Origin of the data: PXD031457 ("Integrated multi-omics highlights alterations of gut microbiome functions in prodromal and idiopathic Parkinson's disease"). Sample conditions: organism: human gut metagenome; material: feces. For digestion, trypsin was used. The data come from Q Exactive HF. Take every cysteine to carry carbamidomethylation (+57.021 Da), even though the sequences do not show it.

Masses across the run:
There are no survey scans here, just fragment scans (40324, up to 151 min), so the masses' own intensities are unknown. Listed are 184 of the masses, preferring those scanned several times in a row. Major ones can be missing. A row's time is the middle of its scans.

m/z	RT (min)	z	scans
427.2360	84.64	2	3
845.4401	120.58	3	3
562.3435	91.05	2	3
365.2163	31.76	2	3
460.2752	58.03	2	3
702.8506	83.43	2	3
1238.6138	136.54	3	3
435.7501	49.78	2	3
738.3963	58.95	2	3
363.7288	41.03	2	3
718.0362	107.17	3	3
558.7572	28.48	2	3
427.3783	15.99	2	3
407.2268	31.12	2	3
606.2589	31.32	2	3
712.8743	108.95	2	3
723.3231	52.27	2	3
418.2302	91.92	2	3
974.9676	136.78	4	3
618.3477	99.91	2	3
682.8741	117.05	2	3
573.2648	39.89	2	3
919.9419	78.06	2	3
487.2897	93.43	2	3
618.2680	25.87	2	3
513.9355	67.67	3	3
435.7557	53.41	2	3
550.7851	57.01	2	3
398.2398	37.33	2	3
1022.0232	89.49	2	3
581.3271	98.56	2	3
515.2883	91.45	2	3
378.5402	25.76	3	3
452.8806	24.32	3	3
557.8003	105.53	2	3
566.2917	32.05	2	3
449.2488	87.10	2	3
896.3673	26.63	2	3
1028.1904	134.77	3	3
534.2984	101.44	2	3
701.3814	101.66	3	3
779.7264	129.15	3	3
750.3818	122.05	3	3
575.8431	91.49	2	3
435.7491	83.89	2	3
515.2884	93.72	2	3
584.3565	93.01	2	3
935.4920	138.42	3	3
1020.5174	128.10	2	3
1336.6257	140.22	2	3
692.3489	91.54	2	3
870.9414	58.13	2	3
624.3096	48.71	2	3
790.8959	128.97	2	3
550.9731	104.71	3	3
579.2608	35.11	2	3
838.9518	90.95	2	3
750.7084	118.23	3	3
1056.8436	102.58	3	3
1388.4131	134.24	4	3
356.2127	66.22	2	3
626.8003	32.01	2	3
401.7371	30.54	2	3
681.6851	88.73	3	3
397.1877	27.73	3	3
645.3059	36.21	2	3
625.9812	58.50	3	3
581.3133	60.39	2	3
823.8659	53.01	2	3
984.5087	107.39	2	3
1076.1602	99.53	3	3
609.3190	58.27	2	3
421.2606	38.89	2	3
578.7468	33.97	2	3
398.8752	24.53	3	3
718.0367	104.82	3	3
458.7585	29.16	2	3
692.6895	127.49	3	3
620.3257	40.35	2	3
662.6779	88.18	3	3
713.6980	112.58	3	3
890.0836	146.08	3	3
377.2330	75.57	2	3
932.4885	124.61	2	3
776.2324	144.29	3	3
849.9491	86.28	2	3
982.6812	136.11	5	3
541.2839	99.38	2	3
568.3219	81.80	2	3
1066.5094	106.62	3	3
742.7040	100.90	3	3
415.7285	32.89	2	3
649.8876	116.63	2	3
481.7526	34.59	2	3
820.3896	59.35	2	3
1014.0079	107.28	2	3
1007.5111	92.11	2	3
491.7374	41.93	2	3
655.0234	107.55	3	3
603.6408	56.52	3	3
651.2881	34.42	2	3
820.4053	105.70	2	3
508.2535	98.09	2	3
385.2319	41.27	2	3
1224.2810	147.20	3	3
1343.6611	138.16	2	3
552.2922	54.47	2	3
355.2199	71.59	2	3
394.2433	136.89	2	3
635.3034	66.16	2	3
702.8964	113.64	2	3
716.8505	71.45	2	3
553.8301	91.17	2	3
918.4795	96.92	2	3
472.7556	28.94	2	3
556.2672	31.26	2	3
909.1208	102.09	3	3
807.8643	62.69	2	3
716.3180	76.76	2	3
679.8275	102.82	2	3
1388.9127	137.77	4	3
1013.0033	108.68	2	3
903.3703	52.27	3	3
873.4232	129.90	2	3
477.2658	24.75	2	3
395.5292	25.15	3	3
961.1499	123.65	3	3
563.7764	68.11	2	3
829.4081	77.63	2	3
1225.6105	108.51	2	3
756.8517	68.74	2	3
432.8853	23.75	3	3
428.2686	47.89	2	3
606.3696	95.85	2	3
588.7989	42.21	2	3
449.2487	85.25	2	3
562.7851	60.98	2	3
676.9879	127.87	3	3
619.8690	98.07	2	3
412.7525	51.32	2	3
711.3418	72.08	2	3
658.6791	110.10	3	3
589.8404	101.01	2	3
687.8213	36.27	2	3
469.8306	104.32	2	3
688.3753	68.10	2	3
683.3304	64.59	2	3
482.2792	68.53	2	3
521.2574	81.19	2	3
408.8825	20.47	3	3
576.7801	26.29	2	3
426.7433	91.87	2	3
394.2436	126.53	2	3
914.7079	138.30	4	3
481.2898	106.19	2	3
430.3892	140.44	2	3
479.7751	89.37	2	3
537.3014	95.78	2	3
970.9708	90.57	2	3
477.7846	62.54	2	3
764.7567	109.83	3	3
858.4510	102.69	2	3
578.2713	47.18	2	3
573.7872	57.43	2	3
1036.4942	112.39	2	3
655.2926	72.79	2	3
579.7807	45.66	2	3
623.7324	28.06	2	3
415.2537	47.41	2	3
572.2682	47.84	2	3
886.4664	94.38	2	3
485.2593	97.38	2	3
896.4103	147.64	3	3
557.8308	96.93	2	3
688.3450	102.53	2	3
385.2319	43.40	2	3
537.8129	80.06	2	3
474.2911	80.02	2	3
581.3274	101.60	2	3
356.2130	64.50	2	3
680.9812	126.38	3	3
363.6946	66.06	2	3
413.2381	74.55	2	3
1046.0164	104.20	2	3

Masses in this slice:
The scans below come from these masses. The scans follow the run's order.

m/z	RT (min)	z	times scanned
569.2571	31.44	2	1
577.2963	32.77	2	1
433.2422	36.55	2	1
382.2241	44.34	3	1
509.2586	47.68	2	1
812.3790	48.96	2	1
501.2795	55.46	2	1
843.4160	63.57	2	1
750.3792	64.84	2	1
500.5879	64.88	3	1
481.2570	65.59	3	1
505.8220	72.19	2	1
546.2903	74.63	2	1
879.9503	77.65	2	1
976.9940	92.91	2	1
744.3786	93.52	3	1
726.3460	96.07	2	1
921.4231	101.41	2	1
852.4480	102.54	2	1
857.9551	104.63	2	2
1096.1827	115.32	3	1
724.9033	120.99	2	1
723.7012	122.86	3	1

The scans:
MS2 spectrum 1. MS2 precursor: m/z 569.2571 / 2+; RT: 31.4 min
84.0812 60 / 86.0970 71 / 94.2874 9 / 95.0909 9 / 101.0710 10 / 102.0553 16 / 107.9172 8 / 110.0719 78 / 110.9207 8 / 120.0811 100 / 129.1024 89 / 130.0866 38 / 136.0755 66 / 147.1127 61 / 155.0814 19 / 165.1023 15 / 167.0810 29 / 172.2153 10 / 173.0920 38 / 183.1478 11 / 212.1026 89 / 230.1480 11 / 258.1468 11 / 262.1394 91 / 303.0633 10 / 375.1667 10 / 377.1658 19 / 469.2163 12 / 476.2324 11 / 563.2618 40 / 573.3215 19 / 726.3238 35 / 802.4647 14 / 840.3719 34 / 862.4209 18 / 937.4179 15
Fragment ions:
147.1127,y1
262.1394,y2
377.1658,y3
476.2324,y4
563.2618,y5
726.3238,y6
840.3719,y7
937.4179,y8
469.2163,y8²⁺
129.1024,y1-H2O
130.0866,y1-NH3
102.0553,a1
173.0920,a2
212.1026,int. PN
375.1667,int. PNY
84.0812,imm(K-NH3)
136.0755,imm(Y)
Assignment: EAPNYSVDDK (confidence 0.99)

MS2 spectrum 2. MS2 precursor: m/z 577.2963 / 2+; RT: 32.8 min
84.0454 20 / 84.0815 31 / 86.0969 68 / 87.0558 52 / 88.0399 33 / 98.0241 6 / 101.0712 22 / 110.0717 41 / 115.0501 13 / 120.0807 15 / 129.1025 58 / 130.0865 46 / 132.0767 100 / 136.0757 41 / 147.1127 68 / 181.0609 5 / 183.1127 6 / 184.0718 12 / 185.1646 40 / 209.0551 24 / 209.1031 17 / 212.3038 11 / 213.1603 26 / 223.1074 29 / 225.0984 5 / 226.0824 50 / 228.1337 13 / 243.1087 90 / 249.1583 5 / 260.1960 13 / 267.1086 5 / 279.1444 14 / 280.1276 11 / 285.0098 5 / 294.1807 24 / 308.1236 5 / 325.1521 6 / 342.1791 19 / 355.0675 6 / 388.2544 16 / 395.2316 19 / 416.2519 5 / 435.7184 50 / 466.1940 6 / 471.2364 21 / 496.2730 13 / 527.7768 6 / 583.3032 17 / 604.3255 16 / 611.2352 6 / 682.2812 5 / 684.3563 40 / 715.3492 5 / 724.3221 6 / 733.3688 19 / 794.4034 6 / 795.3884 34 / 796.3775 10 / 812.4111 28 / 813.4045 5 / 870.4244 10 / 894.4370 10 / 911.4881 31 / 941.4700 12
Fragment ions:
147.1127,y1
294.1807,y2
395.2316,y3
496.2730,y4
583.3032,y5
684.3563,y6
812.4111,y7
911.4881,y8
243.1087,b2
342.1791,b3
129.1025,y1-H2O
130.0865,y1-NH3
794.4034,y7-H2O
795.3884,y7-NH3
894.4370,y8-NH3
225.0984,b2-H2O
226.0824,b2-NH3
325.1521,b3-NH3
87.0558,a1
84.0454,imm(Q-NH3)
84.0815,imm(K-NH3)
101.0712,imm(Q)
120.0807,imm(F)
813.4045,y7 13C
Assignment: NQVQTSTTFK (confidence 0.99)
Probably co-isolated: VLAHETDGALK/2 at m/z 577.31, with b2 213.1603, y2 260.1960, y4 388.2544, y6 604.3255, y7 733.3688, y8 870.4244, y9 941.4700

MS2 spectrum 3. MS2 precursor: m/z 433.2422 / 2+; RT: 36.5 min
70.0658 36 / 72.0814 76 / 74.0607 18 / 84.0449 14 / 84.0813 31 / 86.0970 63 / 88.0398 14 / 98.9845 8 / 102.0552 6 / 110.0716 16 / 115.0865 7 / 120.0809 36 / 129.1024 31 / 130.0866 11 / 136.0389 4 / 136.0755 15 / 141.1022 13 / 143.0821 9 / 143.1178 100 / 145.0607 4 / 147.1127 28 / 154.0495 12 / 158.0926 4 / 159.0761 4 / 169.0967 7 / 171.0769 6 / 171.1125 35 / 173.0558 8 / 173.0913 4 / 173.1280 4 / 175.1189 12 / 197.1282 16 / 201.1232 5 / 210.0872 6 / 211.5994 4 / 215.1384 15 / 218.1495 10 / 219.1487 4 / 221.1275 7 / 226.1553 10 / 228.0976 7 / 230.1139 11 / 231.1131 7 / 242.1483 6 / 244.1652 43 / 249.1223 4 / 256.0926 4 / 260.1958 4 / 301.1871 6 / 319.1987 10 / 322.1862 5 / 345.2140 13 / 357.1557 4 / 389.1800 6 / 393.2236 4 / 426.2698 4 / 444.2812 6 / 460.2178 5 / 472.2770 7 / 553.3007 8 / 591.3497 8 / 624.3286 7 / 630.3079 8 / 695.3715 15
Fragment ions:
147.1127,y1
218.1495,y2
319.1987,y3
553.3007,y5
624.3286,y6
695.3715,y7
171.1125,b2
242.1483,b3
129.1024,y1-H2O
130.0866,y1-NH3
201.1232,y2-NH3
301.1871,y3-H2O
143.1178,a2
230.1139,int. AAS
72.0814,imm(V)
74.0607,imm(T)
84.0813,imm(K-NH3)
120.0809,imm(F)
Assignment: AVAASFTAK (confidence 0.95)

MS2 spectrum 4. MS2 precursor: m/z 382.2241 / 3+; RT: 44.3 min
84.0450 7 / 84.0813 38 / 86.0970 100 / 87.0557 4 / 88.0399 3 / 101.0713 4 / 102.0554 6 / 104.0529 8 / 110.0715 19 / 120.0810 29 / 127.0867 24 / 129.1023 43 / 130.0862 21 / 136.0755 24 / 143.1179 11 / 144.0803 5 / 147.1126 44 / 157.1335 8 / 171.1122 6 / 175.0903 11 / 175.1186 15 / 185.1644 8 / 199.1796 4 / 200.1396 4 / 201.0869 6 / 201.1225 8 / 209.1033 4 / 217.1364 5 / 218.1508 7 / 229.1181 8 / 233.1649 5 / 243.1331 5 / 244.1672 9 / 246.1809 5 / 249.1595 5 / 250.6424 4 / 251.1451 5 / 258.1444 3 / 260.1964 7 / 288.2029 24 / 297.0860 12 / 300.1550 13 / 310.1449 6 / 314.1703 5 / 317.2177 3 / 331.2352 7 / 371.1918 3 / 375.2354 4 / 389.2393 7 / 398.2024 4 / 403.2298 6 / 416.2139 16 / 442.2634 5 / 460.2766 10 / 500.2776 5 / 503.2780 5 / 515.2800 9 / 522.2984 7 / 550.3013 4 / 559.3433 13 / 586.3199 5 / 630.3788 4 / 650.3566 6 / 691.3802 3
Fragment ions:
147.1126,y1
260.1964,y2
331.2352,y3
460.2766,y4
559.3433,y5
630.3788,y6
200.1396,b2
416.2139,b4
515.2800,b5
258.1444,b5²⁺
586.3199,b6
129.1023,y1-H2O
130.0862,y1-NH3
442.2634,y4-H2O
500.2776,y10-NH3²⁺
398.2024,b4-H2O
300.1550,int. AVE
314.1703,int. EAI
371.1918,int. AVEA
84.0450,imm(E-H2O)
84.0813,imm(K-NH3)
86.0970,imm(L/I)
88.0399,imm(D)
102.0554,imm(E)
Assignment: KATDVAVEAIK (confidence 0.99)

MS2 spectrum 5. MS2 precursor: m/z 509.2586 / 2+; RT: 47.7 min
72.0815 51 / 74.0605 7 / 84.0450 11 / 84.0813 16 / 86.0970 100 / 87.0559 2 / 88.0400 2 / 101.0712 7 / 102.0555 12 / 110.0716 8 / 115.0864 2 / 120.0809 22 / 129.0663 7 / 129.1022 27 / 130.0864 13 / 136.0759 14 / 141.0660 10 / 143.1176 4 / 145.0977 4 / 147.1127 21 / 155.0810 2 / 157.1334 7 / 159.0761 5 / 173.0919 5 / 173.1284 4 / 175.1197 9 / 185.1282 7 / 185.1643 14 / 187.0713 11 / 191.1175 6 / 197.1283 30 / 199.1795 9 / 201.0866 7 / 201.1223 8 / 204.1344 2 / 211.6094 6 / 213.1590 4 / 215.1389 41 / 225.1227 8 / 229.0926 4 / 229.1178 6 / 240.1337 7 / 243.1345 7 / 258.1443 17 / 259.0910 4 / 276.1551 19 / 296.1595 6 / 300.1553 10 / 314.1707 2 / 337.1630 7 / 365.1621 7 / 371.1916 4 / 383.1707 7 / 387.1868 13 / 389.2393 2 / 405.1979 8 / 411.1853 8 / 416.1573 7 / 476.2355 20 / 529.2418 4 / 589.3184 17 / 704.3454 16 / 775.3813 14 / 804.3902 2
Fragment ions:
147.1127,y1
276.1551,y2
405.1979,y3
476.2355,y4
589.3184,y5
704.3454,y6
775.3813,y7
243.1345,b2
314.1707,b3
129.1022,y1-H2O
130.0864,y1-NH3
258.1443,y2-H2O
387.1868,y3-H2O
225.1227,b2-H2O
296.1595,b3-H2O
411.1853,b4-H2O
102.0555,a1
215.1389,a2
157.1334,int. LA-CO
159.0761,int. AD-CO
173.0919,int. AE-CO
185.1282,int. LA
187.0713,int. AD
201.0866,int. AE
201.1223,int. DL-CO
229.1178,int. DL
259.0910,int. EE
300.1553,int. LAD
371.1916,int. ADLA
84.0450,imm(E-H2O)
84.0813,imm(K-NH3)
86.0970,imm(L/I)
88.0400,imm(D)
Assignment: ELADLAEEK (confidence 0.99)

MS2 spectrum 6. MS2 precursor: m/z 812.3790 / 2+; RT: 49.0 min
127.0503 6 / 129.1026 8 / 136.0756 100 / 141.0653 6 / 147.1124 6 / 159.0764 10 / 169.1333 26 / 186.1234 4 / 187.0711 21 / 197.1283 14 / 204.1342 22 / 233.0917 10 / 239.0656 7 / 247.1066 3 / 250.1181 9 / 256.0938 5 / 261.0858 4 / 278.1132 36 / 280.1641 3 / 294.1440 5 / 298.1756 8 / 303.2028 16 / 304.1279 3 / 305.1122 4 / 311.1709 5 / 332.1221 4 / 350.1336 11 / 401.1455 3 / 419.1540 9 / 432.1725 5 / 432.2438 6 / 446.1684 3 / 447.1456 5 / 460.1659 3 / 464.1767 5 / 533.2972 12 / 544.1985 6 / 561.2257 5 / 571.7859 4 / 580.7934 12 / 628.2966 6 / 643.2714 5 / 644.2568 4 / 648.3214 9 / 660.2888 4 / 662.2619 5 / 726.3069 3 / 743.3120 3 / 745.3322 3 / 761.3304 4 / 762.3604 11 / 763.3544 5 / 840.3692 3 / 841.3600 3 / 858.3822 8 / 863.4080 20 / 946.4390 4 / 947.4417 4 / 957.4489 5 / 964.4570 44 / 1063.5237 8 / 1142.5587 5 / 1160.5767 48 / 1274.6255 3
Fragment ions:
147.1124,y1
204.1342,y2
303.2028,y3
432.2438,y4
533.2972,y5
648.3214,y6
762.3604,y7
863.4080,y8
964.4570,y9
1063.5237,y10
1160.5767,y11
580.7934,y11²⁺
1274.6255,y12
187.0711,b2
350.1336,b3
464.1767,b4
561.2257,b5
129.1026,y1-H2O
186.1234,y2-H2O
745.3322,y7-NH3
946.4390,y9-H2O
1142.5587,y11-H2O
571.7859,y11-H2O²⁺
332.1221,b3-H2O
446.1684,b4-H2O
447.1456,b4-NH3
544.1985,b5-NH3
643.2714,b6-NH3
159.0764,a2
169.1333,int. PV-CO
197.1283,int. PV
250.1181,int. YN-CO
278.1132,int. YN
280.1641,int. PVT-H2O
298.1756,int. PVT
311.1709,int. NPV
432.1725,int. TTND
460.1659,int. NDTE
628.2966,int. PVTTND
136.0756,imm(Y)
763.3544,y7 13C
947.4417,y9-H2O 13C
Assignment: GEYNPVTTNDTEVGK (confidence 0.99)

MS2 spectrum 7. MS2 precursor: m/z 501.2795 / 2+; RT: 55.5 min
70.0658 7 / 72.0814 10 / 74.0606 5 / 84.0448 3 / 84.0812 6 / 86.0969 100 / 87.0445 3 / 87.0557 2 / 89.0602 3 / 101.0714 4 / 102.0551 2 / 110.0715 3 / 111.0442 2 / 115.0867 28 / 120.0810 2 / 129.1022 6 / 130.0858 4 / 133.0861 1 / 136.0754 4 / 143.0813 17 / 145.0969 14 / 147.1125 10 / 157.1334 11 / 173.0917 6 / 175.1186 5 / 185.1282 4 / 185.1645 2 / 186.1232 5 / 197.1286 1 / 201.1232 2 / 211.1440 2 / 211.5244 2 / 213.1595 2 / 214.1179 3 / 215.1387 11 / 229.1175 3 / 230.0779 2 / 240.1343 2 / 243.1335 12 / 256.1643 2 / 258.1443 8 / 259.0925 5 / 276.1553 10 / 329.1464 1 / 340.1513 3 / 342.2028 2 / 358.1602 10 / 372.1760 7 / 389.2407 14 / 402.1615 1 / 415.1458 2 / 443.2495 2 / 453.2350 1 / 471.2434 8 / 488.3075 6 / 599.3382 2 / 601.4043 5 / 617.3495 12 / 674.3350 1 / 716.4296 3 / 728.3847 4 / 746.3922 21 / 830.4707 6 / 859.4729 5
Fragment ions:
147.1125,y1
276.1553,y2
488.3075,y4
617.3495,y5
746.3922,y6
859.4729,y7
143.0813,b2
256.1643,b3
129.1022,y1-H2O
130.0858,y1-NH3
258.1443,y2-H2O
599.3382,y5-H2O
728.3847,y6-H2O
115.0867,a2
157.1334,int. AI-CO
185.1282,int. AI
185.1645,int. LV-CO
201.1232,int. VE-CO
213.1595,int. LV
215.1387,int. IE-CO
229.1175,int. VE
243.1335,int. IE
259.0925,int. EE
342.2028,int. ELV
372.1760,int. IEE
471.2434,int. EELV
72.0814,imm(V)
84.0448,imm(E-H2O)
84.0812,imm(K-NH3)
86.0969,imm(L/I)
102.0551,imm(E)
Assignment: AAIEELVEK (confidence 0.95)

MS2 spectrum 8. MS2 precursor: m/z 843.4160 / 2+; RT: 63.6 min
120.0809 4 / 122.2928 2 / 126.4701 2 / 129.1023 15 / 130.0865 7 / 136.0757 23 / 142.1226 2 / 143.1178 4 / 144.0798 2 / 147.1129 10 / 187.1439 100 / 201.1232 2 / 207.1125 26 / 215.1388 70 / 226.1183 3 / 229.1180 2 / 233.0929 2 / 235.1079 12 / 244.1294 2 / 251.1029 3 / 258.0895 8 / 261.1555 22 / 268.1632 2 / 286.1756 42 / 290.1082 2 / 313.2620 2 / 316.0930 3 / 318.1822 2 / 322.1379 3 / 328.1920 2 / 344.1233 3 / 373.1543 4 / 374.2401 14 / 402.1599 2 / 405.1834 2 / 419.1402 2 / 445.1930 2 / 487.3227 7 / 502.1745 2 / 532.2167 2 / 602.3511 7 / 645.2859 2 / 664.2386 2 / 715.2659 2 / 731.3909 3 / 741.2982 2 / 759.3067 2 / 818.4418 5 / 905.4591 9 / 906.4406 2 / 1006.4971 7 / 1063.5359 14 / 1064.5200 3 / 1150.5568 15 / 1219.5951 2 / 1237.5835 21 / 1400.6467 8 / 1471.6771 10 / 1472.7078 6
Fragment ions:
147.1129,y1
261.1555,y2
374.2401,y3
487.3227,y4
602.3511,y5
731.3909,y6
905.4591,y8
1006.4971,y9
1063.5359,y10
1150.5568,y11
1237.5835,y12
1400.6467,y13
1471.6771,y14
215.1388,b2
286.1756,b3
129.1023,y1-H2O
130.0865,y1-NH3
244.1294,y2-NH3
1219.5951,y12-H2O
268.1632,b3-H2O
187.1439,a2
201.1232,int. DI-CO
207.1125,int. AY-CO
229.1180,int. DI
233.0929,int. YS-H2O
235.1079,int. AY
251.1029,int. YS
322.1379,int. AYS
419.1402,int. SSED
445.1930,int. SEDI
136.0757,imm(Y)
Assignment: TIAYSSGTSSEDILNK (confidence 0.99)

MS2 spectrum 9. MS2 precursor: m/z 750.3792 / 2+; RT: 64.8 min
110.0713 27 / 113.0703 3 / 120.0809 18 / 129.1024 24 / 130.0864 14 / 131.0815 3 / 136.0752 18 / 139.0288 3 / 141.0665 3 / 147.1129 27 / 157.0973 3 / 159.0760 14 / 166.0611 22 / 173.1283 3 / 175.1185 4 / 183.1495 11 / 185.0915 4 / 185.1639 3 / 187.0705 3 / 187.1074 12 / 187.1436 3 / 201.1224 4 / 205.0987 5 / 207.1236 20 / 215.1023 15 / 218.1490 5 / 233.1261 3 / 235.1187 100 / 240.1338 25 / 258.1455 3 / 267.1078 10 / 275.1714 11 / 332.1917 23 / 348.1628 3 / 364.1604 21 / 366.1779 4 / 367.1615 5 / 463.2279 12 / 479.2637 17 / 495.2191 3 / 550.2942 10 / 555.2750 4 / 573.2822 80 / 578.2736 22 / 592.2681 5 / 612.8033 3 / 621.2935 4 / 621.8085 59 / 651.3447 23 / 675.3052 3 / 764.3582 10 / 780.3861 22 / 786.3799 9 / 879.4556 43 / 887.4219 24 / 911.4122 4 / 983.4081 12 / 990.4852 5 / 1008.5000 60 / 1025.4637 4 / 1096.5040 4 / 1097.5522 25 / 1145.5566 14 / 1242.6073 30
Fragment ions:
147.1129,y1
218.1490,y2
275.1714,y3
332.1917,y4
479.2637,y5
550.2942,y6
651.3447,y7
780.3861,y8
879.4556,y9
1008.5000,y10
1145.5566,y11
573.2822,y11²⁺
1242.6073,y12
621.8085,y12²⁺
159.0760,b2
258.1455,b3
621.2935,b6
129.1024,y1-H2O
130.0864,y1-NH3
201.1224,y2-NH3
990.4852,y10-H2O
612.8033,y12-H2O²⁺
141.0665,b2-H2O
240.1338,b3-H2O
131.0815,a2
205.0987,int. FG
207.1236,int. PH-CO
235.1187,int. PH
267.1078,int. HE
348.1628,int. HEV-H2O
364.1604,int. PHE
366.1779,int. HEV
463.2279,int. VPHE
495.2191,int. HEVE
592.2681,int. PHEVE
110.0713,imm(H)
120.0809,imm(F)
Assignment: GTVPHEVETAFGGAK (confidence 0.99)

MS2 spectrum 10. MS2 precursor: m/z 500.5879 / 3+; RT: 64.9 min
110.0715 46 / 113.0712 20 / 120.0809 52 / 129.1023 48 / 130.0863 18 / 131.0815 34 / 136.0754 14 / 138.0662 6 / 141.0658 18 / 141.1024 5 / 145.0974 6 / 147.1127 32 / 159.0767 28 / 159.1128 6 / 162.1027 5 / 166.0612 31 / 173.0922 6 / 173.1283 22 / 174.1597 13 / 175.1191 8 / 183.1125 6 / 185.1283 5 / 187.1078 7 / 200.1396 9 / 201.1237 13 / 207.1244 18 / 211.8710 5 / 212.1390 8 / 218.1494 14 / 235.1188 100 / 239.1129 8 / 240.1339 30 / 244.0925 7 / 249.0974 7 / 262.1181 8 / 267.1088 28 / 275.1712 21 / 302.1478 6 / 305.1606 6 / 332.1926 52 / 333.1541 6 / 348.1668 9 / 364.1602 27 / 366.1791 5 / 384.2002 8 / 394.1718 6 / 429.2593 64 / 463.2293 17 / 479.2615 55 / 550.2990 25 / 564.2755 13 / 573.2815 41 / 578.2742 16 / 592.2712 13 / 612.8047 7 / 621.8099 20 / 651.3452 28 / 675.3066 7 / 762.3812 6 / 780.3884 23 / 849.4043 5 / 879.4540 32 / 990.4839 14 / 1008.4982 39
Same neutral mass as scan 9, at another charge and at about the same time. The peaks in common include scan 9's y5, y6, y7, y8, y9, y10, y11²⁺ and y12²⁺.
Fragment ions:
147.1127,y1
218.1494,y2
275.1712,y3
332.1926,y4
479.2615,y5
240.1339,y5²⁺
550.2990,y6
651.3452,y7
780.3884,y8
879.4540,y9
1008.4982,y10
573.2815,y11²⁺
621.8099,y12²⁺
159.0767,b2
849.4043,b8
129.1023,y1-H2O
130.0863,y1-NH3
200.1396,y2-H2O
201.1237,y2-NH3
762.3812,y8-H2O
990.4839,y10-H2O
564.2755,y11-H2O²⁺
612.8047,y12-H2O²⁺
141.0658,b2-H2O
302.1478,b6-H2O²⁺
131.0815,a2
145.0974,int. TA-CO
173.0922,int. TA
207.1244,int. PH-CO
235.1188,int. PH
239.1129,int. HE-CO
249.0974,int. HE-H2O
262.1181,int. FGG
267.1088,int. HE
333.1541,int. AFGG
348.1668,int. HEV-H2O
364.1602,int. PHE
366.1791,int. HEV
463.2293,int. VPHE
592.2712,int. PHEVE
110.0715,imm(H)
120.0809,imm(F)
Assignment: GTVPHEVETAFGGAK (confidence 0.99)

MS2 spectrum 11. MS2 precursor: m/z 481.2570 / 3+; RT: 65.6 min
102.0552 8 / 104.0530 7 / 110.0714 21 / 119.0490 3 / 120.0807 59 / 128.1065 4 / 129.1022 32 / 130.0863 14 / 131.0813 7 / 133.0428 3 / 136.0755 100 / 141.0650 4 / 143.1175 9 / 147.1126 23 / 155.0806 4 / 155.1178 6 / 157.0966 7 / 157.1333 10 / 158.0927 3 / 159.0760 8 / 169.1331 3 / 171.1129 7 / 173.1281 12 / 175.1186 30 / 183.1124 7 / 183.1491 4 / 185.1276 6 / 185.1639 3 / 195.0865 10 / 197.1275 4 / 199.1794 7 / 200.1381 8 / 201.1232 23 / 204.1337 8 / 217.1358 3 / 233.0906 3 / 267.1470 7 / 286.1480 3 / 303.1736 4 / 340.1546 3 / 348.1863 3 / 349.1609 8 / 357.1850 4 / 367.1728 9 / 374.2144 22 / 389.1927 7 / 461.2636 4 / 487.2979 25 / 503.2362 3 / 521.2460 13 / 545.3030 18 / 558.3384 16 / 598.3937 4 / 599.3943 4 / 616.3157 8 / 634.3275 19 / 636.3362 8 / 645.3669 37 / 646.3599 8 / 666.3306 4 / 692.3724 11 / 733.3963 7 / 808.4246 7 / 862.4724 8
Fragment ions:
175.1186,y1
303.1736,y2
374.2144,y3
487.2979,y4
558.3384,y5
645.3669,y6
808.4246,y7
461.2636,y8²⁺
195.0865,b2
367.1728,b4
521.2460,b6
634.3275,b7
158.0927,y1-NH3
286.1480,y2-NH3
357.1850,y3-NH3
349.1609,b4-H2O
503.2362,b6-H2O
616.3157,b7-H2O
131.0813,int. SA-CO
141.0650,int. SA-H2O
143.1175,int. GL-CO
155.0806,int. PG
157.1333,int. AL-CO
159.0760,int. SA
171.1129,int. GL
185.1276,int. AL
110.0714,imm(H)
136.0755,imm(Y)
646.3599,y6 13C
Assignment: GHTAPGLYSALAQR (confidence 0.99)

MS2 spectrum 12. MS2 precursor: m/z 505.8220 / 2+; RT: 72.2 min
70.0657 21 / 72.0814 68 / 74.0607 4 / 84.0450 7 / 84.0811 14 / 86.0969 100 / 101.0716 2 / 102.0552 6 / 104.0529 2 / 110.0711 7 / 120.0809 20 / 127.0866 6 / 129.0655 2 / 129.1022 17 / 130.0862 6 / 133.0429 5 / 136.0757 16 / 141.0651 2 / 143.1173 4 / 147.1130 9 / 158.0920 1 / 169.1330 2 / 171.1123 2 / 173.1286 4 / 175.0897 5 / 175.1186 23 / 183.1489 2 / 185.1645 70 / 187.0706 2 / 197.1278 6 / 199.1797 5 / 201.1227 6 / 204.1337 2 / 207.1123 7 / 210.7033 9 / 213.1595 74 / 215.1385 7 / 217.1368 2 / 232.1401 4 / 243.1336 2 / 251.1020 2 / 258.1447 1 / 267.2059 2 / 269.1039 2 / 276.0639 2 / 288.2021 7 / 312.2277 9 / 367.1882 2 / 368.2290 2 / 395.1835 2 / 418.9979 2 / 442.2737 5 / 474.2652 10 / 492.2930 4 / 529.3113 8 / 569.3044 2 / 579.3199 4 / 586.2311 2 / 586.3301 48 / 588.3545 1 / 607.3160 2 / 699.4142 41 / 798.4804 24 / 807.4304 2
Fragment ions:
175.1186,y1
288.2021,y2
442.2737,y4
529.3113,y5
586.3301,y6
699.4142,y7
798.4804,y8
213.1595,b2
312.2277,b3
158.0920,y1-NH3
368.2290,y3-NH3
569.3044,y6-NH3
185.1645,a2
143.1173,int. LG-CO
171.1123,int. LG
258.1447,int. LGS
70.0657,imm(P)
72.0814,imm(V)
86.0969,imm(L/I)
Assignment: VLVLGSGPIR (confidence 0.75) or VLVIGSGPIR (confidence 0.20)
The sequence fits with Ile and with Leu.

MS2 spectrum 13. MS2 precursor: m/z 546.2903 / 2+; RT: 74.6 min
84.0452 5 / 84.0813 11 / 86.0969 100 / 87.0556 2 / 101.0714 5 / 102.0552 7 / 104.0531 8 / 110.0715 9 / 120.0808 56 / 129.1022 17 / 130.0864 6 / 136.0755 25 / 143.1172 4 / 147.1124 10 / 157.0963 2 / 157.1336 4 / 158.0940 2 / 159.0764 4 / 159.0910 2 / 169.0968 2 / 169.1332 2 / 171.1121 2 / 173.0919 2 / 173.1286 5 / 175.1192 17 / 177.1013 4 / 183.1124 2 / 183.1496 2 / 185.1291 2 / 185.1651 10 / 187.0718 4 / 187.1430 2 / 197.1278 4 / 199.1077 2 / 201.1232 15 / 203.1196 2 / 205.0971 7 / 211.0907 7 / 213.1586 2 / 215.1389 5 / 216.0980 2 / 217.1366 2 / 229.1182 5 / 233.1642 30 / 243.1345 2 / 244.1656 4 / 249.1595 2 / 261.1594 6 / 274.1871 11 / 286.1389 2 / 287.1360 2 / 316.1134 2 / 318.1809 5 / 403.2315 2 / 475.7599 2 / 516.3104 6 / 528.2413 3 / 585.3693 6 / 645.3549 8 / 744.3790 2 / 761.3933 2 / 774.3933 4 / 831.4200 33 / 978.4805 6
Fragment ions:
175.1192,y1
274.1871,y2
403.2315,y3
516.3104,y4
645.3549,y5
774.3933,y6
831.4200,y7
978.4805,y8
261.1594,b2
318.1809,b3
158.0940,y1-NH3
233.1642,a2
159.0764,int. GE-CO
177.1013,int. FG-CO
187.0718,int. GE
201.1232,int. EV-CO
205.0971,int. FG
215.1389,int. EI-CO
229.1182,int. EV
243.1345,int. EI
316.1134,int. GEE
84.0452,imm(E-H2O)
86.0969,imm(L/I)
102.0552,imm(E)
120.0808,imm(F)
Assignment: LFGEEIEVR (confidence 0.99)

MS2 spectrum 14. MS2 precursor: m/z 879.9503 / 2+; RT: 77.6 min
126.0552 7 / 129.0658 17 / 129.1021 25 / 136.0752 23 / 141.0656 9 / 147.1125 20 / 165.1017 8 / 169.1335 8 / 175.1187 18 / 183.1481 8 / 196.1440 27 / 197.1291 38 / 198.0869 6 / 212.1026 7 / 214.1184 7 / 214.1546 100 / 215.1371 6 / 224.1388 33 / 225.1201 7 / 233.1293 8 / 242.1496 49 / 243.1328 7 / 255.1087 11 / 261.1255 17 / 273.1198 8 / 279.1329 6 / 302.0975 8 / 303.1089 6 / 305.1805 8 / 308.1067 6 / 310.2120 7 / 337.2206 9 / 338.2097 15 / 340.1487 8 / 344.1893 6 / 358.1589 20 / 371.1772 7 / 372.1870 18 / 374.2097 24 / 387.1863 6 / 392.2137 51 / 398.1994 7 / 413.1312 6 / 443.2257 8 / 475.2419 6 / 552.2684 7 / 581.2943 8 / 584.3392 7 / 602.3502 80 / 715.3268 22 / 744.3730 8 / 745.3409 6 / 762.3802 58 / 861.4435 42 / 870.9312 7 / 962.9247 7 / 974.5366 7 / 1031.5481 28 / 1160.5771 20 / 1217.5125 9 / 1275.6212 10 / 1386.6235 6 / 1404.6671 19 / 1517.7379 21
Fragment ions:
147.1125,y1
305.1805,y3
392.2137,y4
602.3502,y6
762.3802,y7
861.4435,y8
974.5366,y9
1031.5481,y10
1275.6212,y12
1404.6671,y13
1517.7379,y14
242.1496,b2
129.1021,y1-H2O
584.3392,y6-H2O
744.3730,y7-H2O
224.1388,b2-H2O
225.1201,b2-NH3
337.2206,b3-H2O
338.2097,b3-NH3
581.2943,b5-H2O
214.1546,a2
215.1371,int. IE-CO
243.1328,int. IE
302.0975,int. DEG
340.1487,int. IED-H2O
358.1589,int. IED
371.1772,int. CPI
Assignment: QIIEDEGIVCPISGTK (confidence 0.99)
Probably co-isolated: GTNVAVGAENMYFEEK/2 at m/z 879.91, with b3 273.1198, b4 372.1870, b5 443.2257, y4 552.2684, y5 715.3268, y10 1217.5125

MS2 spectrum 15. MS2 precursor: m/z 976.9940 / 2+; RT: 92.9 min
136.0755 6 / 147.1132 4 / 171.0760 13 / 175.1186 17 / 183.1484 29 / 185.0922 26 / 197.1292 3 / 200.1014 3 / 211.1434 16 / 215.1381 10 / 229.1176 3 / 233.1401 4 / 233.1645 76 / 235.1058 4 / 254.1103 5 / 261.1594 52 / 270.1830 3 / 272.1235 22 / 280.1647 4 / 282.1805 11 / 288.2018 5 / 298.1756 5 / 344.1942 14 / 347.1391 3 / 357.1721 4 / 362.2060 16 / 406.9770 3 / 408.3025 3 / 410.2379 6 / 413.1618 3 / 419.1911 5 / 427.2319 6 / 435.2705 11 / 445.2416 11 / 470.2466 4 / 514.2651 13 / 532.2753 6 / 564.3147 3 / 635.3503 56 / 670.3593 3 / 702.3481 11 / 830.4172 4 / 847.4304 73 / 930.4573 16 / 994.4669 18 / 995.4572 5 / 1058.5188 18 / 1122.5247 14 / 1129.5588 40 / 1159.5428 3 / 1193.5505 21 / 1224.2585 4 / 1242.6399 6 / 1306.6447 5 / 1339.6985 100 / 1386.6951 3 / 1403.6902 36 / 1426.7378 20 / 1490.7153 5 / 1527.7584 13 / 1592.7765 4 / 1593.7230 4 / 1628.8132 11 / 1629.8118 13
Fragment ions:
175.1186,y1
288.2018,y2
435.2705,y3
564.3147,y4
635.3503,y5
847.4304,y7
994.4669,y8
1122.5247,y9
1193.5505,y10
1306.6447,y11
1403.6902,y12
702.3481,y12²⁺
1490.7153,y13
261.1594,b2
362.2060,b3
930.4573,y8-CH4SO
1058.5188,y9-CH4SO
1129.5588,y10-CH4SO
1242.6399,y11-CH4SO
1339.6985,y12-CH4SO
670.3593,y12-CH4SO²⁺
1426.7378,y13-CH4SO
1527.7584,y14-CH4SO
1628.8132,y15-CH4SO
344.1942,b3-H2O
445.2416,b4-H2O
532.2753,b5-H2O
233.1645,a2
183.1484,int. PI-CO
185.0922,int. SP
197.1292,int. IT-H2O
200.1014,int. AQ
211.1434,int. PI
215.1381,int. IT
280.1647,int. SPI-H2O
282.1805,int. PIA
298.1756,int. SPI
347.1391,int. AQM(ox)
410.2379,int. PIAQ
413.1618,int. PDAE
995.4572,y8 13C
1629.8118,y15-CH4SO 13C
Assignment: FITTSPIAQM(ox)PDAEFIR (confidence 0.99)

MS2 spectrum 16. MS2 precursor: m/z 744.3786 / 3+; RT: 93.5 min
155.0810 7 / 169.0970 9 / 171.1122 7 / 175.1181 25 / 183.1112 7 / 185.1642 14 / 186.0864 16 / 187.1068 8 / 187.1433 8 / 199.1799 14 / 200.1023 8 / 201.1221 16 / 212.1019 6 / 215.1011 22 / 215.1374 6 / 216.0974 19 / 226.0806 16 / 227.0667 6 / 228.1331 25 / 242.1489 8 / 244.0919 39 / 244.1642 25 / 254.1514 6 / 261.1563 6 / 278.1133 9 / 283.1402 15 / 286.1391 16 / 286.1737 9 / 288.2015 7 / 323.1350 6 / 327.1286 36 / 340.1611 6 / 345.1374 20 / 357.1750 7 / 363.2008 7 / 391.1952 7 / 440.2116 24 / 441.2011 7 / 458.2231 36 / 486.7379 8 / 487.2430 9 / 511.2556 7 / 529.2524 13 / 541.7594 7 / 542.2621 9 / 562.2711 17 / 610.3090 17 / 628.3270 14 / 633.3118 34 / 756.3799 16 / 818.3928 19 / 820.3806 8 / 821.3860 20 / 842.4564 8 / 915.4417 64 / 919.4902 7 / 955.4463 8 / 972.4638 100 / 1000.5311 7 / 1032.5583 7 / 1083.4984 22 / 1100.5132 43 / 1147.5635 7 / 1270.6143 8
Fragment ions:
175.1181,y1
288.2015,y2
562.2711,y4
633.3118,y5
818.3928,y7
915.4417,y8
972.4638,y9
486.7379,y9²⁺
1100.5132,y10
1270.6143,y12
244.0919,b2
345.1374,b3
458.2231,b4
529.2524,b5
628.3270,b6
955.4463,y9-NH3
1083.4984,y10-NH3
226.0806,b2-H2O
227.0667,b2-NH3
327.1286,b3-H2O
440.2116,b4-H2O
441.2011,b4-NH3
511.2556,b5-H2O
610.3090,b6-H2O
216.0974,a2
155.0810,int. GP
171.1122,int. AV
186.0864,int. QG
187.1433,int. TI-CO
200.1023,int. QA
212.1019,int. GPG
215.1374,int. TI
228.1331,int. NL
242.1489,int. IQ
278.1133,int. GYG
283.1402,int. QGP
286.1737,int. TIA
340.1611,int. QGPG
391.1952,int. IGYG
487.2430,y9²⁺ 13C
Assignment: NETIAVIGYGIQGPGQACNLR (confidence 0.99)

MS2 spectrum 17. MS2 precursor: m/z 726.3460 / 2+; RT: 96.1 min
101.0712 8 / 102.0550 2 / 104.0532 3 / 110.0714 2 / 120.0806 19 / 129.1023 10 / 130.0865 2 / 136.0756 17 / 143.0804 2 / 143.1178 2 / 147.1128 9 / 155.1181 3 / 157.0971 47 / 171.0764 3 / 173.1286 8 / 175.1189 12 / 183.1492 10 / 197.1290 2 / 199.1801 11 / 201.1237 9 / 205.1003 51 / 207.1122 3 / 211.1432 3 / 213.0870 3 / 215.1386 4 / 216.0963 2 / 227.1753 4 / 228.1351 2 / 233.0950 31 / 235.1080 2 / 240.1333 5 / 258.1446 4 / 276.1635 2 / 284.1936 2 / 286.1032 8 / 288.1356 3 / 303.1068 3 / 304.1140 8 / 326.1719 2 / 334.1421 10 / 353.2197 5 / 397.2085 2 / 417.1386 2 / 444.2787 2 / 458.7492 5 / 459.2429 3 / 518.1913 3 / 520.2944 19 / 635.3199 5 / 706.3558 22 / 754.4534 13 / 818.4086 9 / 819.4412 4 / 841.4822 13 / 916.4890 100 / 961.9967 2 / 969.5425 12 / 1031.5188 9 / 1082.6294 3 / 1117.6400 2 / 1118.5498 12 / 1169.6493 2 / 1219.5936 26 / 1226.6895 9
Fragment ions: none
Assignment: unidentified

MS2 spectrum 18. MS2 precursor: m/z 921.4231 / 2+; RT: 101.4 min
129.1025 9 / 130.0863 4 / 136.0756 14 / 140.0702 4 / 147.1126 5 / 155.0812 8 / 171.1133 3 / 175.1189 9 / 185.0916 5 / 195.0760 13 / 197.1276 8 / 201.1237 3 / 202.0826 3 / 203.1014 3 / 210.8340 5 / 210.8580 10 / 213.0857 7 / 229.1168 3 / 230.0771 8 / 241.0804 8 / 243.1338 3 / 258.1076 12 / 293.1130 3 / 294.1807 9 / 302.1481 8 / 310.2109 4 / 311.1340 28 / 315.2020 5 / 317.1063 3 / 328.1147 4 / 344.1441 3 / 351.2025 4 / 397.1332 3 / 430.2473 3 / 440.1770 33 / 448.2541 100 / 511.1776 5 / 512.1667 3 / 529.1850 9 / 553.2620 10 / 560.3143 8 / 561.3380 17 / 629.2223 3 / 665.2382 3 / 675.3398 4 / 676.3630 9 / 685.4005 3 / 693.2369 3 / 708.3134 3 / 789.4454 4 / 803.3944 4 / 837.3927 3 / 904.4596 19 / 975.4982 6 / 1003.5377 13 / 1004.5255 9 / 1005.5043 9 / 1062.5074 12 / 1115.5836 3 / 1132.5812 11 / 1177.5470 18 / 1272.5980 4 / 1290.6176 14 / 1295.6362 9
Fragment ions:
147.1126,y1
294.1807,y2
351.2025,y3
448.2541,y4
561.3380,y5
676.3630,y6
789.4454,y7
904.4596,y8
1003.5377,y9
1132.5812,y10
1295.6362,y11
129.1025,y1-H2O
130.0863,y1-NH3
430.2473,y4-H2O
213.0857,b2-H2O
328.1147,b3-H2O
529.1850,b5-H2O
693.2369,b6-NH3
203.1014,a2
155.0812,int. PG
201.1237,int. EV-CO
202.0826,int. NS
229.1168,int. EV
230.0771,int. DN
293.1130,int. YE
302.1481,int. PGF
317.1063,int. DNS
344.1441,int. EVD
136.0756,imm(Y)
1004.5255,y9 13C
Assignment: ETDNSYEVDIDLPGFK (confidence 0.99)

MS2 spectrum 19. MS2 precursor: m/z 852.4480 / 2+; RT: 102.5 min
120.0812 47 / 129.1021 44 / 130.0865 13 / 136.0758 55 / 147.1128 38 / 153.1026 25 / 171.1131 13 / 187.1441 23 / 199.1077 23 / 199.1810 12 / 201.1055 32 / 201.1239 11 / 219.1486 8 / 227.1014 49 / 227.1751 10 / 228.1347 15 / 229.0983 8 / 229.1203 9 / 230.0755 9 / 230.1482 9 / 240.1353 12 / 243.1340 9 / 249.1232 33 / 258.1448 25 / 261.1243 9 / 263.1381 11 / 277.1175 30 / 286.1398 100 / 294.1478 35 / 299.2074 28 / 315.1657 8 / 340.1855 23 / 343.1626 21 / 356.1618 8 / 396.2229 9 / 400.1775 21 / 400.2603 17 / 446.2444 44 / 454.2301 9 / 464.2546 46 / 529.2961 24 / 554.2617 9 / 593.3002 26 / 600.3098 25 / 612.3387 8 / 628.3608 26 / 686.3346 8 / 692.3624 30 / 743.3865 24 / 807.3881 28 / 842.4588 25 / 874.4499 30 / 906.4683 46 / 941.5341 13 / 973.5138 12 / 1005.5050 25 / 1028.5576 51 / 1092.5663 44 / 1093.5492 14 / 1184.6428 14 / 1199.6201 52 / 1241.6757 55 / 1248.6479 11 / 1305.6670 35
Fragment ions:
147.1128,y1
294.1478,y2
464.2546,y4
593.3002,y5
692.3624,y6
807.3881,y7
906.4683,y8
1005.5050,y9
1092.5663,y10
1248.6479,y12
1305.6670,y13
286.1398,b3
612.3387,b7
129.1021,y1-H2O
130.0865,y1-NH3
230.1482,y2-CH4SO
277.1175,y2-NH3
400.2603,y4-CH4SO
446.2444,y4-H2O
529.2961,y5-CH4SO
628.3608,y6-CH4SO
743.3865,y7-CH4SO
842.4588,y8-CH4SO
941.5341,y9-CH4SO
1028.5576,y10-CH4SO
1184.6428,y12-CH4SO
1241.6757,y13-CH4SO
258.1448,a3
228.1347,int. LGG
Assignment: GDILGGVSVVDVEGLM(ox)K (confidence 0.99)

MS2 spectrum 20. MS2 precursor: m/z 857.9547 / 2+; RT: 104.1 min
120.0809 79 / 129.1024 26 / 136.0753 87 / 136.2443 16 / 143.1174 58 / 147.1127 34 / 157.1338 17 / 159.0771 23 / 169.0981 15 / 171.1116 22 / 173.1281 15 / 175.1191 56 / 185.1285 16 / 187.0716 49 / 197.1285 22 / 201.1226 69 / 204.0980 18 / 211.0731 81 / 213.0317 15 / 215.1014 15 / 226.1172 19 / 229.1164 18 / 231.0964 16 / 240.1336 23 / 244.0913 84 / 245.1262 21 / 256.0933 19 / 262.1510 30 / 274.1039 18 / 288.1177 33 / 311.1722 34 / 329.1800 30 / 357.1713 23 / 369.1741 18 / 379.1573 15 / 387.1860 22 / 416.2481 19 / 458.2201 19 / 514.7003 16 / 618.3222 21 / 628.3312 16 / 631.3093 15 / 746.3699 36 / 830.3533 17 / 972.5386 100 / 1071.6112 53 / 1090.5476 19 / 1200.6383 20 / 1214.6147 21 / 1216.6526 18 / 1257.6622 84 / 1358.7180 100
Fragment ions:
175.1191,y1
262.1510,y2
618.3222,y5
746.3699,y6
972.5386,y8
1200.6383,y10
458.2201,b4
628.3312,b6
1257.6622,b11
245.1262,y2-NH3
311.1722,int. VPN
Assignment: M(ox)VPNGLDILKCPVSR (confidence 0.90)

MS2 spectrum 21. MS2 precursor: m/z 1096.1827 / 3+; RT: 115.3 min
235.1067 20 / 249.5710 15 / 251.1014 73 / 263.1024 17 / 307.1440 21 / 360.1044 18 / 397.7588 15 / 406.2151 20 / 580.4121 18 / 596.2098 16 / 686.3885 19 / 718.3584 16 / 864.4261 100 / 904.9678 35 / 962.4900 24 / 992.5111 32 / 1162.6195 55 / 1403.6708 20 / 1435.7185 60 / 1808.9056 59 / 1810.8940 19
Fragment ions:
307.1440,y2
406.2151,y3
864.4261,y7
992.5111,y8
1162.6195,y10
1435.7185,y13
718.3584,y13²⁺
1808.9056,y16
904.9678,y16²⁺
251.1014,b2
235.1067,int. FD-CO
263.1024,int. FD
360.1044,int. DED
Assignment: SYSTFDEDFATVNPYLGTDGIKPFVDVCK picked at isotope +1 (confidence 0.90)

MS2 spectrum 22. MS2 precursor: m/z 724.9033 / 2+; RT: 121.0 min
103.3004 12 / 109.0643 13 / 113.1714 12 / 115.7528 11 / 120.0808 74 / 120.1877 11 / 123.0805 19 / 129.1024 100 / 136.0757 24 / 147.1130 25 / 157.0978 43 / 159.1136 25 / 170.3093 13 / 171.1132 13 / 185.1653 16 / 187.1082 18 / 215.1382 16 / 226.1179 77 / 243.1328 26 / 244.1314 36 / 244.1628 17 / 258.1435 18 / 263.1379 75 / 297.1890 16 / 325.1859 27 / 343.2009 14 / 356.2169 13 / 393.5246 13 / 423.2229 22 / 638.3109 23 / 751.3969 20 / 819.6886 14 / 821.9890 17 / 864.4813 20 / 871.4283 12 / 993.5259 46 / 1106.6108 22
Fragment ions:
147.1130,y1
423.2229,y3
638.3109,y5
751.3969,y6
864.4813,y7
993.5259,y8
1106.6108,y9
157.0978,b2
244.1314,b3
343.2009,b4
258.1435,y2-H2O
226.1179,b3-H2O
325.1859,b4-H2O
129.1024,a2
159.1136,int. VS-CO
187.1082,int. VS
215.1382,int. LE-CO
243.1328,int. LE
356.2169,int. LEL
120.0808,imm(F)
Assignment: GVSVLELINTFEK (confidence 0.99)

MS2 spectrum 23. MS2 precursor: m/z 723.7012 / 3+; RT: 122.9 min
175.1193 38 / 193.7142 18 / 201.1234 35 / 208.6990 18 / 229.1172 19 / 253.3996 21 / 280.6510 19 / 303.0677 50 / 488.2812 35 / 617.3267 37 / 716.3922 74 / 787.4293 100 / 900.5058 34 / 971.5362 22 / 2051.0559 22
Fragment ions:
175.1193,y1
488.2812,y4
617.3267,y5
716.3922,y6
787.4293,y7
900.5058,y8
971.5362,y9
201.1234,int. LS
229.1172,int. LD
Assignment: EYGGAGLDALSYAIAVEELAR picked at isotope +1 (confidence 0.90)

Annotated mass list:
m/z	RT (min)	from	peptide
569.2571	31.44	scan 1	EAPNYSVDDK
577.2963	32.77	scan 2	NQVQTSTTFK
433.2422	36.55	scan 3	AVAASFTAK
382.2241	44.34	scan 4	KATDVAVEAIK
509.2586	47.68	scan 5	ELADLAEEK
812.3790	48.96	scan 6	GEYNPVTTNDTEVGK
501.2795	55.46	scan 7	AAIEELVEK
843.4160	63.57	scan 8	TIAYSSGTSSEDILNK
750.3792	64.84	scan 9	GTVPHEVETAFGGAK
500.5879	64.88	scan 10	GTVPHEVETAFGGAK
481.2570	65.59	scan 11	GHTAPGLYSALAQR
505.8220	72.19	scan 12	VLVLGSGPIR (I or L uncertain)
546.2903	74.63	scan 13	LFGEEIEVR
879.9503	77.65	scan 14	QIIEDEGIVCPISGTK
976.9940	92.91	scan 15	FITTSPIAQM(ox)PDAEFIR
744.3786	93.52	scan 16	NETIAVIGYGIQGPGQACNLR
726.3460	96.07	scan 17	unlabelled
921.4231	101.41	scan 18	ETDNSYEVDIDLPGFK
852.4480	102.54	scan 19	GDILGGVSVVDVEGLM(ox)K
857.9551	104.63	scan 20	M(ox)VPNGLDILKCPVSR
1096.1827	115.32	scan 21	SYSTFDEDFATVNPYLGTDGIKPFVDVCK picked at isotope +1
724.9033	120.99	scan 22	GVSVLELINTFEK
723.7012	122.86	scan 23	EYGGAGLDALSYAIAVEELAR picked at isotope +1